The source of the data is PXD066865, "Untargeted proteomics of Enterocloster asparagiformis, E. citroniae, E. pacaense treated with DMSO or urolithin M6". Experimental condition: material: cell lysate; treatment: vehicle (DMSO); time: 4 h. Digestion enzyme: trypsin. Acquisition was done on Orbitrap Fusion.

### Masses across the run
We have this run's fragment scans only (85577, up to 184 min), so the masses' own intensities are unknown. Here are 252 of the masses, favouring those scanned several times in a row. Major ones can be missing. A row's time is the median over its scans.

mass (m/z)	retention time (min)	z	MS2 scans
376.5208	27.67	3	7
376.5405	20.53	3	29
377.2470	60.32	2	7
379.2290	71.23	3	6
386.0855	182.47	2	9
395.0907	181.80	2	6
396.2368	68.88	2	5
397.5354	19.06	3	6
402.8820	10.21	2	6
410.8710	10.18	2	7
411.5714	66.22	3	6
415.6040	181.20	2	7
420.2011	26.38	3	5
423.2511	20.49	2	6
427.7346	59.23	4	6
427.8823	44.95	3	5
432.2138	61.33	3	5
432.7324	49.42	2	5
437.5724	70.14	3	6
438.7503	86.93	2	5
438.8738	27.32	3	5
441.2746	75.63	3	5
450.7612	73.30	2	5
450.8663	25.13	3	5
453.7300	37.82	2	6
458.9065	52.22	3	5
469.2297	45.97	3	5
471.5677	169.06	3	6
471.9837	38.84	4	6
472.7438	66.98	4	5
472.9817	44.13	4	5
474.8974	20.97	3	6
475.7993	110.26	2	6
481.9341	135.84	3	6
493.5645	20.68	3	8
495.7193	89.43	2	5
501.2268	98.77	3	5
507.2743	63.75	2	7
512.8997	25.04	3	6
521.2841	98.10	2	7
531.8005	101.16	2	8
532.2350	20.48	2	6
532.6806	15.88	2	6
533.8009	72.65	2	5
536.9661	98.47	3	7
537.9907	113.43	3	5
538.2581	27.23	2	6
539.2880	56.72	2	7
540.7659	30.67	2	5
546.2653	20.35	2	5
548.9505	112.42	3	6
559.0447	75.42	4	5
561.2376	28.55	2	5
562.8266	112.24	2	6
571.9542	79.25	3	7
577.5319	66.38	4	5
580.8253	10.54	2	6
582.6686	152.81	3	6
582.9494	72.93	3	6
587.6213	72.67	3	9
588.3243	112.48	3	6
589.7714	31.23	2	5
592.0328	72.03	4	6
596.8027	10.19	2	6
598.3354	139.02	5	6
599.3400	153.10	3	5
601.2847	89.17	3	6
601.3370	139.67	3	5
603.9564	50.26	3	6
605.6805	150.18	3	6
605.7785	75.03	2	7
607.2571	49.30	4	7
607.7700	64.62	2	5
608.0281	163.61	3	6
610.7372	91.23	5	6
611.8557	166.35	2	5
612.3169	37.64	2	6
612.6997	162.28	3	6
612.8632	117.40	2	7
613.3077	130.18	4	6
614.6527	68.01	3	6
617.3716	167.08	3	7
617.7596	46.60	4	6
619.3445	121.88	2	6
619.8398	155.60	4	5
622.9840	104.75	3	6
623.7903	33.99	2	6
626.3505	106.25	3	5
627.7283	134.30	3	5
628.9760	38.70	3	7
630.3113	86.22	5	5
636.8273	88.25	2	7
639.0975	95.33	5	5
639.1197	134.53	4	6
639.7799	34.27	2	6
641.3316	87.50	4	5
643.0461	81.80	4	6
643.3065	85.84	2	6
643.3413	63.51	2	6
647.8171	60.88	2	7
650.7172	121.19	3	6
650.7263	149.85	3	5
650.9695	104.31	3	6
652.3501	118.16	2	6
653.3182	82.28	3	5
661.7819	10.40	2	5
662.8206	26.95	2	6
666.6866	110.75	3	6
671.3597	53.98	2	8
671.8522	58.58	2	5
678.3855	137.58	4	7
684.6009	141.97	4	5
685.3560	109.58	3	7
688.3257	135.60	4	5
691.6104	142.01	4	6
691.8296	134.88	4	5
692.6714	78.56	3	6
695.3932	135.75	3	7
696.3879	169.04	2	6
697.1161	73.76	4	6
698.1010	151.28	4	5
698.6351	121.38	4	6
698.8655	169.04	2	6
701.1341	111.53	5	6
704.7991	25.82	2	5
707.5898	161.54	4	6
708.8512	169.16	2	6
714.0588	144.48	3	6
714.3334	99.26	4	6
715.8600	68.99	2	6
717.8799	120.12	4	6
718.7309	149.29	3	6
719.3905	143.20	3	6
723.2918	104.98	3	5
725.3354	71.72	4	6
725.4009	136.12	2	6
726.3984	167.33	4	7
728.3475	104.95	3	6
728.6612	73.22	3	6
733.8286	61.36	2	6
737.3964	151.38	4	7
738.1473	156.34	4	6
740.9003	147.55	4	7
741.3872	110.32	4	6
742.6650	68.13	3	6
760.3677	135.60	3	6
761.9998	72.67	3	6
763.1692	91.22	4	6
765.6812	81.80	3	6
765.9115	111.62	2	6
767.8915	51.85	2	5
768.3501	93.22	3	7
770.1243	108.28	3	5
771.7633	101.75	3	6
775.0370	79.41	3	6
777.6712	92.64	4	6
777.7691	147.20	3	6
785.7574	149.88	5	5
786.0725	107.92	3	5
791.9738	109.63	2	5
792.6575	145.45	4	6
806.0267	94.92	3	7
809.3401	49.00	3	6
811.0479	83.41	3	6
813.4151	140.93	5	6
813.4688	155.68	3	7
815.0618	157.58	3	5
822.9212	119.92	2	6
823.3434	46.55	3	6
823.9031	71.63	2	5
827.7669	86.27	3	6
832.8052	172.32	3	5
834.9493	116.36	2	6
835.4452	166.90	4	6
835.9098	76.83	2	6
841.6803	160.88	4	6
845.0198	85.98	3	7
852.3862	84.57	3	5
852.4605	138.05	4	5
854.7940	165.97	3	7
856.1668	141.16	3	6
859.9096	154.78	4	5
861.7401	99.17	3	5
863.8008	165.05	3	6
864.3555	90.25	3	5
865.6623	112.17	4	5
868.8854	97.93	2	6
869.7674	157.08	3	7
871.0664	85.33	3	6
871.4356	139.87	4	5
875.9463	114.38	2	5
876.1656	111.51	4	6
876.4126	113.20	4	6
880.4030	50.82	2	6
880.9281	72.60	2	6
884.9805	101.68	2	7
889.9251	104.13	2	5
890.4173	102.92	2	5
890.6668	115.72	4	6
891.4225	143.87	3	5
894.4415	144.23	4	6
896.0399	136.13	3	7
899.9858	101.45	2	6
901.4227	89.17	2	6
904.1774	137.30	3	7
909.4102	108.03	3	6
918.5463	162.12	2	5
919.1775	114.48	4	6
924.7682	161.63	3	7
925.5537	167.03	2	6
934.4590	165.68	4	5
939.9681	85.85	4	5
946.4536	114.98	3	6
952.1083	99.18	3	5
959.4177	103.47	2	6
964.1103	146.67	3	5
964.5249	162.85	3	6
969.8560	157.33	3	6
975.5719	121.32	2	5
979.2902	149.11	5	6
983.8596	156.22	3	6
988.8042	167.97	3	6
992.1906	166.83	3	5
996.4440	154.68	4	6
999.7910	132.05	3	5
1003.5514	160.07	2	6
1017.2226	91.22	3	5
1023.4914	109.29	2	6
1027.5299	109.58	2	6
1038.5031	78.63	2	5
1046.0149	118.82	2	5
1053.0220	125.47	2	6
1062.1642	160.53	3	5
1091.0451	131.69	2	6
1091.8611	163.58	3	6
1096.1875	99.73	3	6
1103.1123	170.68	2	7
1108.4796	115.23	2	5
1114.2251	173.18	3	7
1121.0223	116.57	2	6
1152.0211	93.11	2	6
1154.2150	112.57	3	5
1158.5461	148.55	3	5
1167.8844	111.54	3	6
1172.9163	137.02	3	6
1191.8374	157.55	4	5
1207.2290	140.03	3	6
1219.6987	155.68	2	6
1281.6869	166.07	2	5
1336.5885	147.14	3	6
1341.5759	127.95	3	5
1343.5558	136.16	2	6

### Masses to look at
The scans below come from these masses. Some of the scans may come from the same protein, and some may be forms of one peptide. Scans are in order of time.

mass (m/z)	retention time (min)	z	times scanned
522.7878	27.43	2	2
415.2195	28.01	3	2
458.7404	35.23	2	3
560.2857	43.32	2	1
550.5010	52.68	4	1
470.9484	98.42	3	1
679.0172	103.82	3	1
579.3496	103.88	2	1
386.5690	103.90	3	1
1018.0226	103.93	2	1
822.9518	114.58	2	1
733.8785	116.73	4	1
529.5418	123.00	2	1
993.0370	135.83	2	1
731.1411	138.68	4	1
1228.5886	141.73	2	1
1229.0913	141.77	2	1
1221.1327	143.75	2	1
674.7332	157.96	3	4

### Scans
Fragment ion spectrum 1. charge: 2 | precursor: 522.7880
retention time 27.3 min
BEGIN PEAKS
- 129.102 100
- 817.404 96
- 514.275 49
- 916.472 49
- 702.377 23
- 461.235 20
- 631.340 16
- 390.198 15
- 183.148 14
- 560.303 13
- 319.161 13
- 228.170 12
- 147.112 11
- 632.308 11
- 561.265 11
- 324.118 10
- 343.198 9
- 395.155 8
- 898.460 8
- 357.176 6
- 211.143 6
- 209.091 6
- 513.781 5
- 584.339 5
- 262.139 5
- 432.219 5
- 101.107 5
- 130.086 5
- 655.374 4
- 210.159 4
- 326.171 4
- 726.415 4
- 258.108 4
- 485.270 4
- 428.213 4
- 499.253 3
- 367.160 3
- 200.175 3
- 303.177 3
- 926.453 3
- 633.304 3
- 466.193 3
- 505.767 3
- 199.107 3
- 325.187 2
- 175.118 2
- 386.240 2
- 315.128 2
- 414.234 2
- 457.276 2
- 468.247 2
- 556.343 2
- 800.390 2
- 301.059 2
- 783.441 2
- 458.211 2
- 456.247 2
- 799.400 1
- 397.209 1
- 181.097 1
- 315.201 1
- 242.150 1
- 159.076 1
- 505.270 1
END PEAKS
Identified fragments: 101.107 (a1), 129.102 (y1-H2O), 130.086 (y1-NH3), 147.112 (y1), 200.175 (a2), 210.159 (b2-H2O), 211.143 (b2-NH3), 228.170 (b2), 242.150 (int(AAV)), 258.108 (int(DAA)), 262.139 (y2), 315.128 (int(AAGD)), 315.201 (a3), 319.161 (y3), 325.187 (b3-H2O), 326.171 (b3-NH3), 343.198 (b3), 357.176 (int(VDAA)), 386.240 (a4), 390.198 (y4), 397.209 (b4-NH3), 414.234 (b4), 457.276 (a5), 461.235 (y5), 468.247 (b5-NH3), 485.270 (b5), 513.781 (precursor-H2O 2+), 514.275 (precursor-NH3 2+), 556.343 (a6), 560.303 (y6), 584.339 (b6), 631.340 (y7), 655.374 (b7), 702.377 (y8), 726.415 (b8), 783.441 (b9), 799.400 (y9-H2O), 817.404 (y9), 898.460 (b10), 916.472 (y10)
Top hit: KVDAAVAAGDK (prob. 0.99)

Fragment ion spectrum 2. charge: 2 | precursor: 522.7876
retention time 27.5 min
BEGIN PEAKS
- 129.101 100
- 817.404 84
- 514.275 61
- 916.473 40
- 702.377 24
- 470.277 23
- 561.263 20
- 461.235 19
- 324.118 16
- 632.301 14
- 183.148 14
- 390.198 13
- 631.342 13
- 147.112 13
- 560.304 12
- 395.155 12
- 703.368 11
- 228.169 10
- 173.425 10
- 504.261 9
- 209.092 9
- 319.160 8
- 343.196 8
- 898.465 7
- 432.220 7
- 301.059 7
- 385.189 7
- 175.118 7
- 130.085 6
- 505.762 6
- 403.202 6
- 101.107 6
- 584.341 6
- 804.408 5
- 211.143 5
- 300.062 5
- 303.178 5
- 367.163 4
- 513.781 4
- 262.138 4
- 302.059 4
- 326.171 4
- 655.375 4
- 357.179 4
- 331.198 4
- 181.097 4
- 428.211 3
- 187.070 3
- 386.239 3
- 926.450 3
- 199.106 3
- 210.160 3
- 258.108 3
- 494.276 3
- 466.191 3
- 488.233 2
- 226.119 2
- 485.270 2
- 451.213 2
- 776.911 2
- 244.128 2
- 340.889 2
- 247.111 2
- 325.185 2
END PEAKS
The same precursor as scan 1 and at about the same time. Recurring here: that scan's y3, y4, y5, y6, y7, y8, y9 and y10.
Identified fragments: 101.107 (a1), 129.101 (y1-H2O), 130.085 (y1-NH3), 147.112 (y1), 187.070 (int(DA)), 210.160 (b2-H2O), 211.143 (b2-NH3), 228.169 (b2), 244.128 (y2-H2O), 258.108 (int(DAA)), 262.138 (y2), 319.160 (y3), 325.185 (b3-H2O), 326.171 (b3-NH3), 343.196 (b3), 357.179 (int(VDAA)), 390.198 (y4), 461.235 (y5), 485.270 (b5), 513.781 (precursor-H2O 2+), 514.275 (precursor-NH3 2+), 560.304 (y6), 584.341 (b6), 631.342 (y7), 655.375 (b7), 702.377 (y8), 817.404 (y9), 898.465 (b10), 916.473 (y10)
Top hit: KVDAAVAAGDK (prob. 0.99)

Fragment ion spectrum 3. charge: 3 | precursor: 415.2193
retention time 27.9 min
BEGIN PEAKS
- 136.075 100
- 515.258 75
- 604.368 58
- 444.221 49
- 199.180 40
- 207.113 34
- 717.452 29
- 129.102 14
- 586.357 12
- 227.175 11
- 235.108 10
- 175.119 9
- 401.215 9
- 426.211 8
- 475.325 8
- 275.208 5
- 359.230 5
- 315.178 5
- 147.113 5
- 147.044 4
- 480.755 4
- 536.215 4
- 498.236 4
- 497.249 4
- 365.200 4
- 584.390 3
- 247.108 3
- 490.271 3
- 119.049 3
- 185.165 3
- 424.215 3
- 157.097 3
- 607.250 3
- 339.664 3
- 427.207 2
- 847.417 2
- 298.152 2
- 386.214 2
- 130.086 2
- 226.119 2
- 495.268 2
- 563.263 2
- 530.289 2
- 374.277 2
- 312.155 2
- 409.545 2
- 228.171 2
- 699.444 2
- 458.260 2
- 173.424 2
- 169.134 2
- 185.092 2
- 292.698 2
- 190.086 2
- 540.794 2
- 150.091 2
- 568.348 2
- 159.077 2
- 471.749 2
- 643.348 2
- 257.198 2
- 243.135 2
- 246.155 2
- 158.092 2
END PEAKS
Identified fragments: -
Top hit: unassigned

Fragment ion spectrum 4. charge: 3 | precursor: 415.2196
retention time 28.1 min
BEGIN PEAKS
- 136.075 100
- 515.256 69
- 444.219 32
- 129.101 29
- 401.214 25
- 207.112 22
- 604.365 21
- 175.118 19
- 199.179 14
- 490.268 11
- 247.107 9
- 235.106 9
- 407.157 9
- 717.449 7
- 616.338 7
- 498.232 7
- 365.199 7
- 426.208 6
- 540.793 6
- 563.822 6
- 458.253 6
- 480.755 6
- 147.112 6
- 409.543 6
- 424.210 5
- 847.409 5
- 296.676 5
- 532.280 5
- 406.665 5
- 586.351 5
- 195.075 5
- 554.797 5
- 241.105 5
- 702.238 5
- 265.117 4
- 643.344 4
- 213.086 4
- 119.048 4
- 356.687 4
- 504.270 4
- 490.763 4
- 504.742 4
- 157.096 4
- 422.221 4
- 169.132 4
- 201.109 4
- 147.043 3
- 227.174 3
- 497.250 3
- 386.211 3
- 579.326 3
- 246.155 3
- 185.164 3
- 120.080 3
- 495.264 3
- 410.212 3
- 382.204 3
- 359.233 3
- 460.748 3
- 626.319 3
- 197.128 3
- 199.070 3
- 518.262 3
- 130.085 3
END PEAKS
Identified fragments: 129.101 (y1-H2O), 130.085 (y1-NH3), 147.112 (y1), 157.096 (a2), 386.211 (y12 3+), 409.543 (precursor-NH3 3+), 424.210 (y9 2+), 495.264 (y5), 847.409 (y9)
Top hit: SPVLSAGHGGPHK (prob. 0.40)

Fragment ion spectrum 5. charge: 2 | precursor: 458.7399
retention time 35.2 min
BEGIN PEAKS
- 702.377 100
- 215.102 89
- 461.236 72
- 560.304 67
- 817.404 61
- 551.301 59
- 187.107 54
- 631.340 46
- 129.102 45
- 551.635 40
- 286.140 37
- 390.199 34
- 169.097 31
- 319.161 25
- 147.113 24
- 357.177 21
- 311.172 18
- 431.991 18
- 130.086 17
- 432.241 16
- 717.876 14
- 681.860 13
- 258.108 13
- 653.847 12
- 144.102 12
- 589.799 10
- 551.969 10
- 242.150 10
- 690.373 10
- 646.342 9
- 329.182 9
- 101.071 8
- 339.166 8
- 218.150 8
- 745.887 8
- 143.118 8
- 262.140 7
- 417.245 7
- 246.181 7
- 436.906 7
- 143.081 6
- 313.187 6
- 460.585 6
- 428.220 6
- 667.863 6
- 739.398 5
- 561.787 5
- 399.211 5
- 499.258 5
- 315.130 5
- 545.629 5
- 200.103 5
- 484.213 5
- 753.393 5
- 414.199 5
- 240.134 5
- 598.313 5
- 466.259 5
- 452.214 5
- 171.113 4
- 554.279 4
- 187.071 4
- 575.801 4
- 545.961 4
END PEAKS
Against scan 2, the neutral mass is about 128.10 Da lighter. The peaks in common include scan 2's y2, y3, y4, y5, y6, y7, y8 and y9. Shifted by that mass: that scan's b3 to 215.102 (b2 here), b5 to 357.177 (b4 here).
Identified fragments: 129.102 (y1-H2O), 130.086 (y1-NH3), 143.081 (int(AA)), 143.118 (int(AV-CO)), 147.113 (y1), 171.113 (int(AV)), 187.071 (int(DA)), 187.107 (a2), 200.103 (int(AAG)), 215.102 (b2), 242.150 (int(AAV)), 258.108 (int(DAA)), 262.140 (y2), 286.140 (b3), 313.187 (int(AAVA)), 315.130 (int(AAGD)), 319.161 (y3), 329.182 (a4), 339.166 (b4-H2O), 357.177 (b4), 390.199 (y4), 461.236 (y5), 560.304 (y6), 598.313 (b7), 631.340 (y7), 702.377 (y8), 817.404 (y9)
Top hit: VDAAVAAGDK (prob. 0.99)

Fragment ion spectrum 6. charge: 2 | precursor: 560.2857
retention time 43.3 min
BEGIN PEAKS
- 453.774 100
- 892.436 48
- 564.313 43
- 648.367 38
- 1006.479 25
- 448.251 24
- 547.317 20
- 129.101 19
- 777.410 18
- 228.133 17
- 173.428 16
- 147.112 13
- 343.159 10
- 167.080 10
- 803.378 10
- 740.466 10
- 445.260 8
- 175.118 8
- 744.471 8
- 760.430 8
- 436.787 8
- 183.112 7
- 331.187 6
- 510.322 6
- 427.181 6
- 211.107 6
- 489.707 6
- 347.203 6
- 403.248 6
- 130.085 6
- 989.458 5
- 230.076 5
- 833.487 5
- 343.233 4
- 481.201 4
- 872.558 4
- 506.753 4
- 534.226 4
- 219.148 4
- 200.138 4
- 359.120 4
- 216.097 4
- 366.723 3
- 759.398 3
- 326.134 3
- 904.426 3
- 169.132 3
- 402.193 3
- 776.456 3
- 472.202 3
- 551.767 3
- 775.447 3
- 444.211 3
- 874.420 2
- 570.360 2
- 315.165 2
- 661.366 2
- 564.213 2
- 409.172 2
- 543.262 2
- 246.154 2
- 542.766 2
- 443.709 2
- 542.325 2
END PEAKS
Identified fragments: 175.118 (y1), 200.138 (a2), 211.107 (b2-NH3), 228.133 (b2), 246.154 (y2), 315.165 (a3), 326.134 (b3-NH3), 343.159 (b3), 347.203 (y3), 359.120 (int(NDE)), 444.211 (a4), 448.251 (y4), 472.202 (b4), 547.317 (y5), 551.767 (precursor-NH3 2+), 648.367 (y6), 759.398 (y7-H2O), 777.410 (y7), 874.420 (b8), 892.436 (y8), 989.458 (y9-NH3), 1006.479 (y9)
Top hit: INDETVTTAR (prob. 0.99)

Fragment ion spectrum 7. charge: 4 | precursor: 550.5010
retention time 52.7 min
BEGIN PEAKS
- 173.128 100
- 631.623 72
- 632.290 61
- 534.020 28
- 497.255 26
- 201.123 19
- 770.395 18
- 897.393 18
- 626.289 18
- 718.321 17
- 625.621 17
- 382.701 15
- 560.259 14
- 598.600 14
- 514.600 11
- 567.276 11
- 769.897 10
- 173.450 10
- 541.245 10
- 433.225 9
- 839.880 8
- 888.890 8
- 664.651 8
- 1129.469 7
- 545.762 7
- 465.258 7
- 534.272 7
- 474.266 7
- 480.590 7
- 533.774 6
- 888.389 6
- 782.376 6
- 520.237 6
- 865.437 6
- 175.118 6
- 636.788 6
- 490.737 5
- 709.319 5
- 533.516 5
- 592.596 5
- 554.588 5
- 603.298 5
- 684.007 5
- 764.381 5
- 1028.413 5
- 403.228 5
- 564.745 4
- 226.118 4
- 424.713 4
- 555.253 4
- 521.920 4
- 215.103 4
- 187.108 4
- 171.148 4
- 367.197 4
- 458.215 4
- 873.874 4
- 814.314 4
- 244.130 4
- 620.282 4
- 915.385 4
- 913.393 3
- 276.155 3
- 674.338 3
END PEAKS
Identified fragments: -
Top hit: no reliable match

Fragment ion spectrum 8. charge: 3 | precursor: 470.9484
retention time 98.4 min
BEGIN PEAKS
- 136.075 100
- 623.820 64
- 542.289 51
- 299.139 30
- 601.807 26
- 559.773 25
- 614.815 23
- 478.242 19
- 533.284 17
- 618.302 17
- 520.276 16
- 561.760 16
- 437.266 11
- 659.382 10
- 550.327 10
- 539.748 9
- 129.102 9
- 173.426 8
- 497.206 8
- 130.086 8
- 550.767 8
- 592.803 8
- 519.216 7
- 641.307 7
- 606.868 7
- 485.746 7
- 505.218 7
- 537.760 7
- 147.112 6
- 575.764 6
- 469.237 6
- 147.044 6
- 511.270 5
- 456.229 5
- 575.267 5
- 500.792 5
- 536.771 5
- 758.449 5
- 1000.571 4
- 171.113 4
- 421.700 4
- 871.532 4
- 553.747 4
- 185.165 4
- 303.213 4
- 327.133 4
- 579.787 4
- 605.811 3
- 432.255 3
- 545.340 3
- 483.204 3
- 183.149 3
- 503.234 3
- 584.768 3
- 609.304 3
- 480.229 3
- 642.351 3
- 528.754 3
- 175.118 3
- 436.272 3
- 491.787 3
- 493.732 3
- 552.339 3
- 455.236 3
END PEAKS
Identified fragments: 171.113 (a2), 175.118 (y1), 303.213 (y2), 432.255 (y3), 436.272 (y7 2+), 437.266 (y11 3+), 491.787 (y8-H2O 2+), 500.792 (y8 2+), 545.340 (y4), 550.327 (y9 2+), 606.868 (y10 2+), 642.351 (y5-NH3), 659.382 (y5), 758.449 (y6), 871.532 (y7), 1000.571 (y8)
Top hit: TPLVELVNLEKR (prob. 0.90)

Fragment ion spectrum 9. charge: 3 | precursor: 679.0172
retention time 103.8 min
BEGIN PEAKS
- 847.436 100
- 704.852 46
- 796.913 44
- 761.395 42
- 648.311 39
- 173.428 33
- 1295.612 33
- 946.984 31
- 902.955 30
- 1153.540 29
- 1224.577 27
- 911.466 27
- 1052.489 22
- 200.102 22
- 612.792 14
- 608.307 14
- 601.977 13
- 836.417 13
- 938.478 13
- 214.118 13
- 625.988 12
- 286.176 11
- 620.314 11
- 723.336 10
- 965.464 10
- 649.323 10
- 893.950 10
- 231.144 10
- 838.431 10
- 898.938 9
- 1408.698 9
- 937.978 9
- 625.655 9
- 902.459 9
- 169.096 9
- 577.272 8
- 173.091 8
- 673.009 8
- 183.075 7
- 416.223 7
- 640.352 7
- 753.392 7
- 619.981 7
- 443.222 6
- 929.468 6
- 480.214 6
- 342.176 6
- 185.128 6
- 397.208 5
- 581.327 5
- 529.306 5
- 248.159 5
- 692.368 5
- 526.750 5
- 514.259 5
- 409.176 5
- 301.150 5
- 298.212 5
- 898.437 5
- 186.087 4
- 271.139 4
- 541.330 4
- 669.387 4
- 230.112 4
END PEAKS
Identified fragments: 173.091 (int(TA)), 185.128 (int(AL)), 200.102 (int(AQ)), 214.118 (b3), 230.112 (int(QT)), 248.159 (y2), 271.139 (int(AAQ)), 286.176 (int(TAL)), 298.212 (int(ALL)), 301.150 (int(AQT)), 342.176 (b4), 409.176 (y3), 443.222 (b5), 480.214 (y4), 514.259 (b6), 526.750 (y9 2+), 577.272 (y10 2+), 608.307 (y5), 612.792 (y11 2+), 648.311 (y12 2+), 673.009 (precursor-H2O 3+), 704.852 (y13 2+), 723.336 (y6), 761.395 (y14 2+), 796.913 (y15 2+), 836.417 (y7), 838.431 (y16-H2O 2+), 847.436 (y16 2+), 902.459 (y17-H2O 2+), 902.955 (y17-NH3 2+), 911.466 (y17 2+), 937.978 (y18-H2O 2+), 938.478 (y18-NH3 2+), 946.984 (y18 2+), 965.464 (y8), 1052.489 (y9), 1153.540 (y10), 1224.577 (y11), 1295.612 (y12), 1408.698 (y13)
Top hit: AAAQTALLAATSEIDKAC[+58.0055]TK (prob. 0.90)

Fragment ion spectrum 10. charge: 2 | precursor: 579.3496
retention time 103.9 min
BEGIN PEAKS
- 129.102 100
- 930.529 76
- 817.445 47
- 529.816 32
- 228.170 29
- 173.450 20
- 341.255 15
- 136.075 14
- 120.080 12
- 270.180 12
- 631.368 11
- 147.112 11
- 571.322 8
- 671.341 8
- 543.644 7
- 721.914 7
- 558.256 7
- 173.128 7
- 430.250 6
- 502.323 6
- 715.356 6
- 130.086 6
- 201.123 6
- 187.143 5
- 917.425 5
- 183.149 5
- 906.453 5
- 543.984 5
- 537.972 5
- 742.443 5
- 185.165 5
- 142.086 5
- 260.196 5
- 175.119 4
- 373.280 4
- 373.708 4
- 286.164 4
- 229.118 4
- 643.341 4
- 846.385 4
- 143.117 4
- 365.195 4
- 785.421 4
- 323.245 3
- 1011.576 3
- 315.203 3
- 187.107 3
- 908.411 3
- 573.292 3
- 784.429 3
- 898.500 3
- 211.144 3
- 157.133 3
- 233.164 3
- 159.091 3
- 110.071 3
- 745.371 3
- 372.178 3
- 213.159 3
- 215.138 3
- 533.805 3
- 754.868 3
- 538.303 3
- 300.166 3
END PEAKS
Identified fragments: 129.102 (y1-H2O), 130.086 (y1-NH3), 147.112 (y1), 159.091 (imm(W)), 211.144 (b2-NH3), 228.170 (b2), 260.196 (y2), 323.245 (b3-H2O), 341.255 (b3), 372.178 (int(EEL)), 373.280 (y3), 502.323 (y4), 529.816 (y8 2+), 558.256 (int(IWEE)), 631.368 (y5), 785.421 (b6), 817.445 (y6), 898.500 (b7), 930.529 (y7), 1011.576 (b8)
Top hit: VKIWEELLK (prob. 0.99)

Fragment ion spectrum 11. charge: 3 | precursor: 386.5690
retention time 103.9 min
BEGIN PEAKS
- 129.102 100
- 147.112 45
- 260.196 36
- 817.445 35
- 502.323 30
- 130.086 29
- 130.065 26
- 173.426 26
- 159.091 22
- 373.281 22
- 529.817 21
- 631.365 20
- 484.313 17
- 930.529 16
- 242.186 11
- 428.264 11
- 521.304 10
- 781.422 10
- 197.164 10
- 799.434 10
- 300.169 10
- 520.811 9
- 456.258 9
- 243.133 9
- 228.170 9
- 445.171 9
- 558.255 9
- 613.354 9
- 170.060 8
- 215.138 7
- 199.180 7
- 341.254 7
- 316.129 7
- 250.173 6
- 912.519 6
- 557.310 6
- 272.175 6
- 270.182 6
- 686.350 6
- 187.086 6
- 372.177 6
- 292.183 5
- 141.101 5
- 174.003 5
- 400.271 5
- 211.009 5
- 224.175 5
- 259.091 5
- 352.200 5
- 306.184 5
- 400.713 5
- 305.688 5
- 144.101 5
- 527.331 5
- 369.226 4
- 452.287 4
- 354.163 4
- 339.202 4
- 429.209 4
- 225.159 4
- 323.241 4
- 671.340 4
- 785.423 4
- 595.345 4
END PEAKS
The same neutral mass as scan 10, in a different charge state and at about the same time. Shared peaks include scan 10's y1, y2, y3, y4, y5, y6, y7 and y8 2+.
Identified fragments: 129.102 (y1-H2O), 130.086 (y1-NH3), 147.112 (y1), 159.091 (imm(W)), 215.138 (int(EL-CO)), 228.170 (b2), 242.186 (y2-H2O), 243.133 (int(EL)), 259.091 (int(EE)), 260.196 (y2), 272.175 (int(IW-CO)), 300.169 (int(IW)), 316.129 (int(WE)), 323.241 (b3-H2O), 341.254 (b3), 354.163 (int(EEL-H2O)), 372.177 (int(EEL)), 373.281 (y3), 400.713 (y6-NH3 2+), 428.264 (int(KIW)), 429.209 (int(IWE)), 445.171 (int(WEE)), 484.313 (y4-H2O), 502.323 (y4), 520.811 (y8-H2O 2+), 521.304 (y8-NH3 2+), 527.331 (b4), 529.817 (y8 2+), 557.310 (int(KIWE)), 558.255 (int(IWEE)), 613.354 (y5-H2O), 631.365 (y5), 785.423 (b6), 799.434 (y6-H2O), 817.445 (y6), 912.519 (y7-H2O), 930.529 (y7)
Top hit: VKIWEELLK (prob. 0.99)

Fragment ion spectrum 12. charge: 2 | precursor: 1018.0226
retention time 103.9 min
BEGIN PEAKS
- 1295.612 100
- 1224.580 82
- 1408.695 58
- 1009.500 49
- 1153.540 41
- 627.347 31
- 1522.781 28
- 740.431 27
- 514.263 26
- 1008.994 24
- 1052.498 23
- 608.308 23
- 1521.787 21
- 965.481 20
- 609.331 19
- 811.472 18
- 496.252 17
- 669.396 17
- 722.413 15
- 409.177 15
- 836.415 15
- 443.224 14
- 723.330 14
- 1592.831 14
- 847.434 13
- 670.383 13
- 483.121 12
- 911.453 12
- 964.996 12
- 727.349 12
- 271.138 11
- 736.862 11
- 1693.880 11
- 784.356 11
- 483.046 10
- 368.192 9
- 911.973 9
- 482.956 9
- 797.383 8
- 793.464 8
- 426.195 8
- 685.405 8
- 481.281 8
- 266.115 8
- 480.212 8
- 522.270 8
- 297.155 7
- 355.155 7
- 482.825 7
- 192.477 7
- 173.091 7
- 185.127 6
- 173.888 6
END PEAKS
Same neutral mass as scan 9, at another charge and at about the same time. The peaks in common include scan 9's y7, y9, y10, y11, y12, y13, y16 2+ and y17 2+.
Identified fragments: 173.091 (int(TA)), 185.127 (int(AL)), 271.138 (int(AAQ)), 409.177 (y3), 426.195 (b5-NH3), 443.224 (b5), 480.212 (y4), 496.252 (b6-H2O), 514.263 (b6), 608.308 (y5), 609.331 (b7-H2O), 627.347 (b7), 722.413 (b8-H2O), 723.330 (y6), 740.431 (b8), 793.464 (b9-H2O), 811.472 (b9), 836.415 (y7), 847.434 (y16 2+), 911.453 (y17 2+), 1009.500 (precursor-NH3 2+), 1052.498 (y9), 1153.540 (y10), 1224.580 (y11), 1295.612 (y12), 1408.695 (y13), 1521.787 (y14), 1522.781 (y14 isotope), 1592.831 (y15), 1693.880 (y16)
Top hit: AAAQTALLAATSEIDKAC[+58.0055]TK (prob. 0.90)

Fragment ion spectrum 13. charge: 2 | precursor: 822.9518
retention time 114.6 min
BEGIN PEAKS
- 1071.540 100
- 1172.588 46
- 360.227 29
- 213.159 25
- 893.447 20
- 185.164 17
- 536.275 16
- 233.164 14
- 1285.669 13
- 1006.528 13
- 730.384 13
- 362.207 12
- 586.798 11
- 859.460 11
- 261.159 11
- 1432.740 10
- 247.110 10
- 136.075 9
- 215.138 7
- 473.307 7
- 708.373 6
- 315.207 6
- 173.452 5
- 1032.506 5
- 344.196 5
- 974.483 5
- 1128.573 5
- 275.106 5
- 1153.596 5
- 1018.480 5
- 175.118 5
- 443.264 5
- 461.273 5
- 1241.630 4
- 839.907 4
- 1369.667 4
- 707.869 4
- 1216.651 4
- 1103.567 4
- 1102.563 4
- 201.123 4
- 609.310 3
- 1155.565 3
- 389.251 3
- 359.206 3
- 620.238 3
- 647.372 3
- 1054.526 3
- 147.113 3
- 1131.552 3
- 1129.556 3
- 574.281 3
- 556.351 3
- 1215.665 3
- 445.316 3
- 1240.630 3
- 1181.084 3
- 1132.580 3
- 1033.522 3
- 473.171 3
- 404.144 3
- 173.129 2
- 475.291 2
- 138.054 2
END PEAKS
Identified fragments: 175.118 (y1), 185.164 (a2), 213.159 (b2), 215.138 (int(IT)), 233.164 (int(IF-CO)), 261.159 (int(IF)), 344.196 (int(FIT-H2O)), 360.227 (b3), 362.207 (int(FIT)), 389.251 (y3), 445.316 (a4), 473.307 (b4), 475.291 (int(IFIT)), 536.275 (y9 2+), 556.351 (b5-H2O), 586.798 (y10 2+), 707.869 (y12-H2O 2+), 708.373 (y12-H2O 2+ isotope), 859.460 (y7), 974.483 (y8), 1054.526 (y9-NH3), 1071.540 (y9), 1155.565 (y10-NH3), 1172.588 (y10), 1285.669 (y11), 1432.740 (y12)
Top hit: VIFITPDNNLETLR (prob. 0.99)

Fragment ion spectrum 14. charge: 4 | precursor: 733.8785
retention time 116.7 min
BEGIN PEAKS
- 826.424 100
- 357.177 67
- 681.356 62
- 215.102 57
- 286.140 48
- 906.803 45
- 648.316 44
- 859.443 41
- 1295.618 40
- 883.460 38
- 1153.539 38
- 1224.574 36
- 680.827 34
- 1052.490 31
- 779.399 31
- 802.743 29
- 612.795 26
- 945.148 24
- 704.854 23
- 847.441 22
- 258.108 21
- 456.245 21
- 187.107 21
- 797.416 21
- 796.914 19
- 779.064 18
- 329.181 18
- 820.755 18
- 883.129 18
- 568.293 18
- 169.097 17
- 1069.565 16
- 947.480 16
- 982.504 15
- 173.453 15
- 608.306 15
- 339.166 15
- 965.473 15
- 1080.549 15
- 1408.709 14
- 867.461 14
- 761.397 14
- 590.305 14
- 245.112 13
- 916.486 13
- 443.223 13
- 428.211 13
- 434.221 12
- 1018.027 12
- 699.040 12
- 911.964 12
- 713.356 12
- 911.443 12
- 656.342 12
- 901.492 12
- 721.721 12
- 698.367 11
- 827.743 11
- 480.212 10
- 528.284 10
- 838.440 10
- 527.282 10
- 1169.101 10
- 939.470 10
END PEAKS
Compared with scan 12, the neutral mass is about 897.45 Da heavier. The peaks in common include scan 12's y4, y5, y9, y10, y11, y12, y13 and y16 2+.
Identified fragments: 187.107 (a2), 215.102 (b2), 258.108 (int(DAA)), 286.140 (b3), 329.181 (a4), 339.166 (b4-H2O), 357.177 (b4), 456.245 (b5), 480.212 (y4), 527.282 (b6), 590.305 (y5-H2O), 608.306 (y5), 612.795 (y11 2+), 648.316 (y12 2+), 704.854 (y13 2+), 721.721 (y21 3+), 761.397 (y14 2+), 779.064 (y23 3+), 779.399 (y23 3+ isotope), 796.914 (y15 2+), 797.416 (y15 2+ isotope), 802.743 (y24 3+), 826.424 (y25 3+), 838.440 (y16-H2O 2+), 847.441 (y16 2+), 859.443 (y26 3+), 883.129 (y27 3+), 883.460 (y27 3+ isotope), 906.803 (y28 3+), 945.148 (y29 3+), 965.473 (y8), 982.504 (y19 2+), 1018.027 (y20 2+), 1052.490 (y9), 1153.539 (y10), 1224.574 (y11), 1295.618 (y12), 1408.709 (y13)
Top hit: VDAAVAAGDKAAAQTALLAATSEIDKAC[+58.0055]TK (prob. 0.90)

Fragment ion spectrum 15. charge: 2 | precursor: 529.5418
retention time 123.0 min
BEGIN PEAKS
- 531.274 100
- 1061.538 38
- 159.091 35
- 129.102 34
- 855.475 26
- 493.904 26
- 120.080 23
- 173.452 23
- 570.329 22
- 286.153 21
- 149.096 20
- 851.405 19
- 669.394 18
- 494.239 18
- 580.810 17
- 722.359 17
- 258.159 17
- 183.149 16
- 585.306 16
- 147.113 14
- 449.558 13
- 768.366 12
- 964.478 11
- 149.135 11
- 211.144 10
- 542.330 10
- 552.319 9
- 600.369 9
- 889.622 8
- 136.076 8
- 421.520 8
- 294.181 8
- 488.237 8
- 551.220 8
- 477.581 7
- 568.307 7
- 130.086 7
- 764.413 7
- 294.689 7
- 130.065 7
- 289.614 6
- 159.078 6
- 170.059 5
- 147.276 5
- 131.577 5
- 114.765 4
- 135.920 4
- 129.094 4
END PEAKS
Identified fragments: -
Top hit: unknown

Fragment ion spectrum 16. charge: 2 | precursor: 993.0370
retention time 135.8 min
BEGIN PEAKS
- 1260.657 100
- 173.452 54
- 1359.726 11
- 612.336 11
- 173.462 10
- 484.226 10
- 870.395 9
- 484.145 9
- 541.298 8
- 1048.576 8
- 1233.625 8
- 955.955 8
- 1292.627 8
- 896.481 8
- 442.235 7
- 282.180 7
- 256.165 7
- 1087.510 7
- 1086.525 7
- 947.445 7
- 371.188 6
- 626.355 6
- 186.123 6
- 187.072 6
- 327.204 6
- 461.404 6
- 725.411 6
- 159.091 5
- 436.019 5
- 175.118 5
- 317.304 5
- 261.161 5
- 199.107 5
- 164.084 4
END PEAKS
Identified fragments: 175.118 (y1), 256.165 (b3), 327.204 (b4), 626.355 (b7), 725.411 (b8), 1048.576 (y9), 1260.657 (y11), 1359.726 (y12)
Top hit: ALAALDAVPDENGLFIISR (prob. 0.90)

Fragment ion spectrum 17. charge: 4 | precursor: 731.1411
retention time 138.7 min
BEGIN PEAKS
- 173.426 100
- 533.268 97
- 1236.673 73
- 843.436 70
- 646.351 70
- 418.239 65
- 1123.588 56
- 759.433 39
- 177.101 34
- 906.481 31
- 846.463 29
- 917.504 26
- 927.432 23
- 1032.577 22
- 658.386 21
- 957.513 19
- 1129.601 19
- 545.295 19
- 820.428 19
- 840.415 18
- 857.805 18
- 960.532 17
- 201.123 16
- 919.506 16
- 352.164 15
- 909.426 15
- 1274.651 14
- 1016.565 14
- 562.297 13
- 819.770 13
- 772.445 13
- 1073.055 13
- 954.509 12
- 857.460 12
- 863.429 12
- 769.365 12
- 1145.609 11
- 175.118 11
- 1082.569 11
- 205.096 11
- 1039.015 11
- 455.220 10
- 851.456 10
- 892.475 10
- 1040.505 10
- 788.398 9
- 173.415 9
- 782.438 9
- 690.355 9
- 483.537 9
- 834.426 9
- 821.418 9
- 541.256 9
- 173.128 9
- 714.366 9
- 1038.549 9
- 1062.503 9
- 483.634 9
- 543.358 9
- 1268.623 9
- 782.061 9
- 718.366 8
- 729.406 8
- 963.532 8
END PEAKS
Identified fragments: 173.128 (int(SL-CO)), 175.118 (y1), 177.101 (a2), 201.123 (int(SL)), 205.096 (b2), 352.164 (b3), 418.239 (y4), 533.268 (y5), 541.256 (int(PEGKE)), 562.297 (b9 2+), 646.351 (y6), 759.433 (y7), 819.770 (y22 3+), 834.426 (y16-H2O 2+), 843.436 (y16 2+), 846.463 (y8), 857.460 (y23 3+), 906.481 (y24 3+), 917.504 (y9), 960.532 (b8), 1016.565 (y10), 1038.549 (b18 2+), 1073.055 (b19-H2O 2+), 1123.588 (b9), 1129.601 (b20-H2O 2+), 1145.609 (y11), 1236.673 (b10), 1274.651 (y12)
Top hit: GFFLIRPEYIPEGKEEVASLLDGVSR (prob. 0.99)

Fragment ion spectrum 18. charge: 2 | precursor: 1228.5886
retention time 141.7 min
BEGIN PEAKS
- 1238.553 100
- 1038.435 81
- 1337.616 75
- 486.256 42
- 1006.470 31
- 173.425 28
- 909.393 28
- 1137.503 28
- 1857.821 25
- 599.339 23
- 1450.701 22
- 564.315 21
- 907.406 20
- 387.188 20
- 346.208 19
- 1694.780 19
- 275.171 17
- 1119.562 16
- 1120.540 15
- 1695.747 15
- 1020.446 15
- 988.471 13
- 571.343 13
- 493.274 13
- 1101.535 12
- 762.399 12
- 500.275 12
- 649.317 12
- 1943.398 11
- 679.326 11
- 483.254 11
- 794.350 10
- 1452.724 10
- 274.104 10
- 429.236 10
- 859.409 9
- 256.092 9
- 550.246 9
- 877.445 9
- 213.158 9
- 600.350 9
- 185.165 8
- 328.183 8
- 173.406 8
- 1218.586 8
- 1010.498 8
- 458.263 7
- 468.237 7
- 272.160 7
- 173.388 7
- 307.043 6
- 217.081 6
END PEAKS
Identified fragments: 185.165 (a2), 213.158 (b2), 217.081 (int(DT)), 256.092 (int(DTG-H2O)), 272.160 (int(TGI)), 274.104 (int(DTG)), 275.171 (y3), 328.183 (b3), 346.208 (y4), 387.188 (int(LDTG)), 429.236 (b4), 458.263 (a5), 468.237 (b5-H2O), 486.256 (b5), 493.274 (y5), 564.315 (y6), 571.343 (a6), 599.339 (b6), 762.399 (b7), 859.409 (b8-H2O), 909.393 (y9), 988.471 (b9-H2O), 1006.470 (b9), 1038.435 (y10), 1101.535 (b10-H2O), 1119.562 (b10), 1137.503 (y11), 1238.553 (y12), 1337.616 (y13), 1450.701 (y14), 1694.780 (y16), 1857.821 (y17)
Top hit: VLDTGIYDEIVTVEDDDAFAGAK (prob. 0.99)

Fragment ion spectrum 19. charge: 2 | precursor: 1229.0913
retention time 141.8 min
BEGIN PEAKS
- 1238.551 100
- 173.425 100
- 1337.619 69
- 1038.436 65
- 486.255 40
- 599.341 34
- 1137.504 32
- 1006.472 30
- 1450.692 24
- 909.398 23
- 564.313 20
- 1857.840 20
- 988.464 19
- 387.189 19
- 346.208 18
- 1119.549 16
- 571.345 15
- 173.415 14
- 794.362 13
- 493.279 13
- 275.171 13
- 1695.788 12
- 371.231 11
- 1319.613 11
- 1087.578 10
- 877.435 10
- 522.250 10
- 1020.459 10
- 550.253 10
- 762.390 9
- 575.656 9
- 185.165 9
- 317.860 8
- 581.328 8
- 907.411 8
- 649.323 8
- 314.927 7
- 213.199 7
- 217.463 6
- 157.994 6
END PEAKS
Identified fragments: 185.165 (a2), 275.171 (y3), 346.208 (y4), 387.189 (int(LDTG)), 486.255 (b5), 493.279 (y5), 564.313 (y6), 571.345 (a6), 581.328 (b6-H2O), 599.341 (b6), 794.362 (y8), 877.435 (b8), 909.398 (y9), 988.464 (b9-H2O), 1006.472 (b9), 1038.436 (y10), 1119.549 (b10), 1137.504 (y11), 1238.551 (y12), 1319.613 (y13-H2O), 1337.619 (y13), 1450.692 (y14), 1857.840 (y17)
Top hit: VLDTGIYDEIVTVEDDDAFAGAK as its M+1 isotope (prob. 0.99)

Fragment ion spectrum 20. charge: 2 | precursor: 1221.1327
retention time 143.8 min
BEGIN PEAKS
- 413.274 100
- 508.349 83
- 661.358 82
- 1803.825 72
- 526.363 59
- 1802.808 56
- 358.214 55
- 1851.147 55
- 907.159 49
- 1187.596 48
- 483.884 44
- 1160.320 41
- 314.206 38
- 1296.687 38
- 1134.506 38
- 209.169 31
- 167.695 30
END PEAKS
Identified fragments: 314.206 (b3), 413.274 (b4), 508.349 (b5-H2O), 526.363 (b5), 661.358 (y6), 1802.808 (y16), 1803.825 (y16 isotope)
Top hit: TIVVLLPDSGDRYYSTPLFVEG (prob. 0.60)

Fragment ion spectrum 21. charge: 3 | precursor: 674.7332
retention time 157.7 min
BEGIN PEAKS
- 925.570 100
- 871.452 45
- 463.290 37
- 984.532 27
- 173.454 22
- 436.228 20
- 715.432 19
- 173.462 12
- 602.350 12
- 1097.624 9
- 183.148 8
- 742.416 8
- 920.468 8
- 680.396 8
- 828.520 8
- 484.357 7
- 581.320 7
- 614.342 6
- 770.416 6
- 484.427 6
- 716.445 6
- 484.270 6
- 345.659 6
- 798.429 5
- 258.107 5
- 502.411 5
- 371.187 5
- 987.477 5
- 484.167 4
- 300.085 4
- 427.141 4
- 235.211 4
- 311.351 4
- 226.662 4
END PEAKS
Identified fragments: 371.187 (b4), 484.270 (b5), 602.350 (y5), 715.432 (y6)
Top hit: GAIELVGKTPLVELVNLEK (prob. 0.60)

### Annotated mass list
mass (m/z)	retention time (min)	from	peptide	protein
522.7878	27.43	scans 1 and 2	KVDAAVAAGDK	rpsT
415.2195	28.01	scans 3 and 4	SPVLSAGHGGPHK (only a guess)	cysK, if the peptide is right
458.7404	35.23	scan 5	VDAAVAAGDK	rpsT
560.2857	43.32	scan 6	INDETVTTAR	recN
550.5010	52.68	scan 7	not assigned	-
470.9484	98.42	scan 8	TPLVELVNLEKR	cysK
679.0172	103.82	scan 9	AAAQTALLAATSEIDKAC[+58.0055]TK	rpsT
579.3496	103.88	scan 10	VKIWEELLK	Methenyltetrahydrofolate synthetase (A0ABV1D932)
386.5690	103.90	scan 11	VKIWEELLK	Methenyltetrahydrofolate synthetase (A0ABV1D932)
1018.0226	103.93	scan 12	AAAQTALLAATSEIDKAC[+58.0055]TK	rpsT
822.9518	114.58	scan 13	VIFITPDNNLETLR	Methenyltetrahydrofolate synthetase (A0ABV1D932)
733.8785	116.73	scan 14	VDAAVAAGDKAAAQTALLAATSEIDKAC[+58.0055]TK	rpsT
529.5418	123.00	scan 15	not assigned	-
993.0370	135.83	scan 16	ALAALDAVPDENGLFIISR	recN
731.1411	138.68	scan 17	GFFLIRPEYIPEGKEEVASLLDGVSR	Methenyltetrahydrofolate synthetase (A0ABV1D932)
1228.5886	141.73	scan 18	VLDTGIYDEIVTVEDDDAFAGAK	cysK
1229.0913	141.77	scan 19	VLDTGIYDEIVTVEDDDAFAGAK as its M+1 isotope	cysK
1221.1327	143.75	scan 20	TIVVLLPDSGDRYYSTPLFVEG (uncertain)	cysK, if the peptide is right
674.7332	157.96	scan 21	GAIELVGKTPLVELVNLEK (uncertain)	cysK, if the peptide is right

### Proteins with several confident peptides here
- Scans 1, 2, 5, 9, 12 and 14: 4 peptides of Small ribosomal subunit protein bS20 (rpsT, A0A3E2VD97, Enterocloster citroniae). These scans cover residues 34-64 of its 87 residues.
- Scans 6 and 16: 2 peptides of DNA repair protein RecN (recN, C0CY49, [Clostridium] asparagiforme). These scans cover residues 35-53 and 64-73 of its 509 residues.
- Scans 8, 18 and 19: 2 peptides of Cysteine synthase (cysK, C0CVU5, [Clostridium] asparagiforme). These scans cover residues 30-41 and 249-271 of its 326 residues. Scans 4, 20 and 21 may belong here too.
- Scans 10, 11, 13 and 17: 3 peptides of Methenyltetrahydrofolate synthetase (WMQ36_18185, A0ABV1D932, Enterocloster hominis). These scans cover residues 10-18, 58-71 and 91-116 of its 135 residues.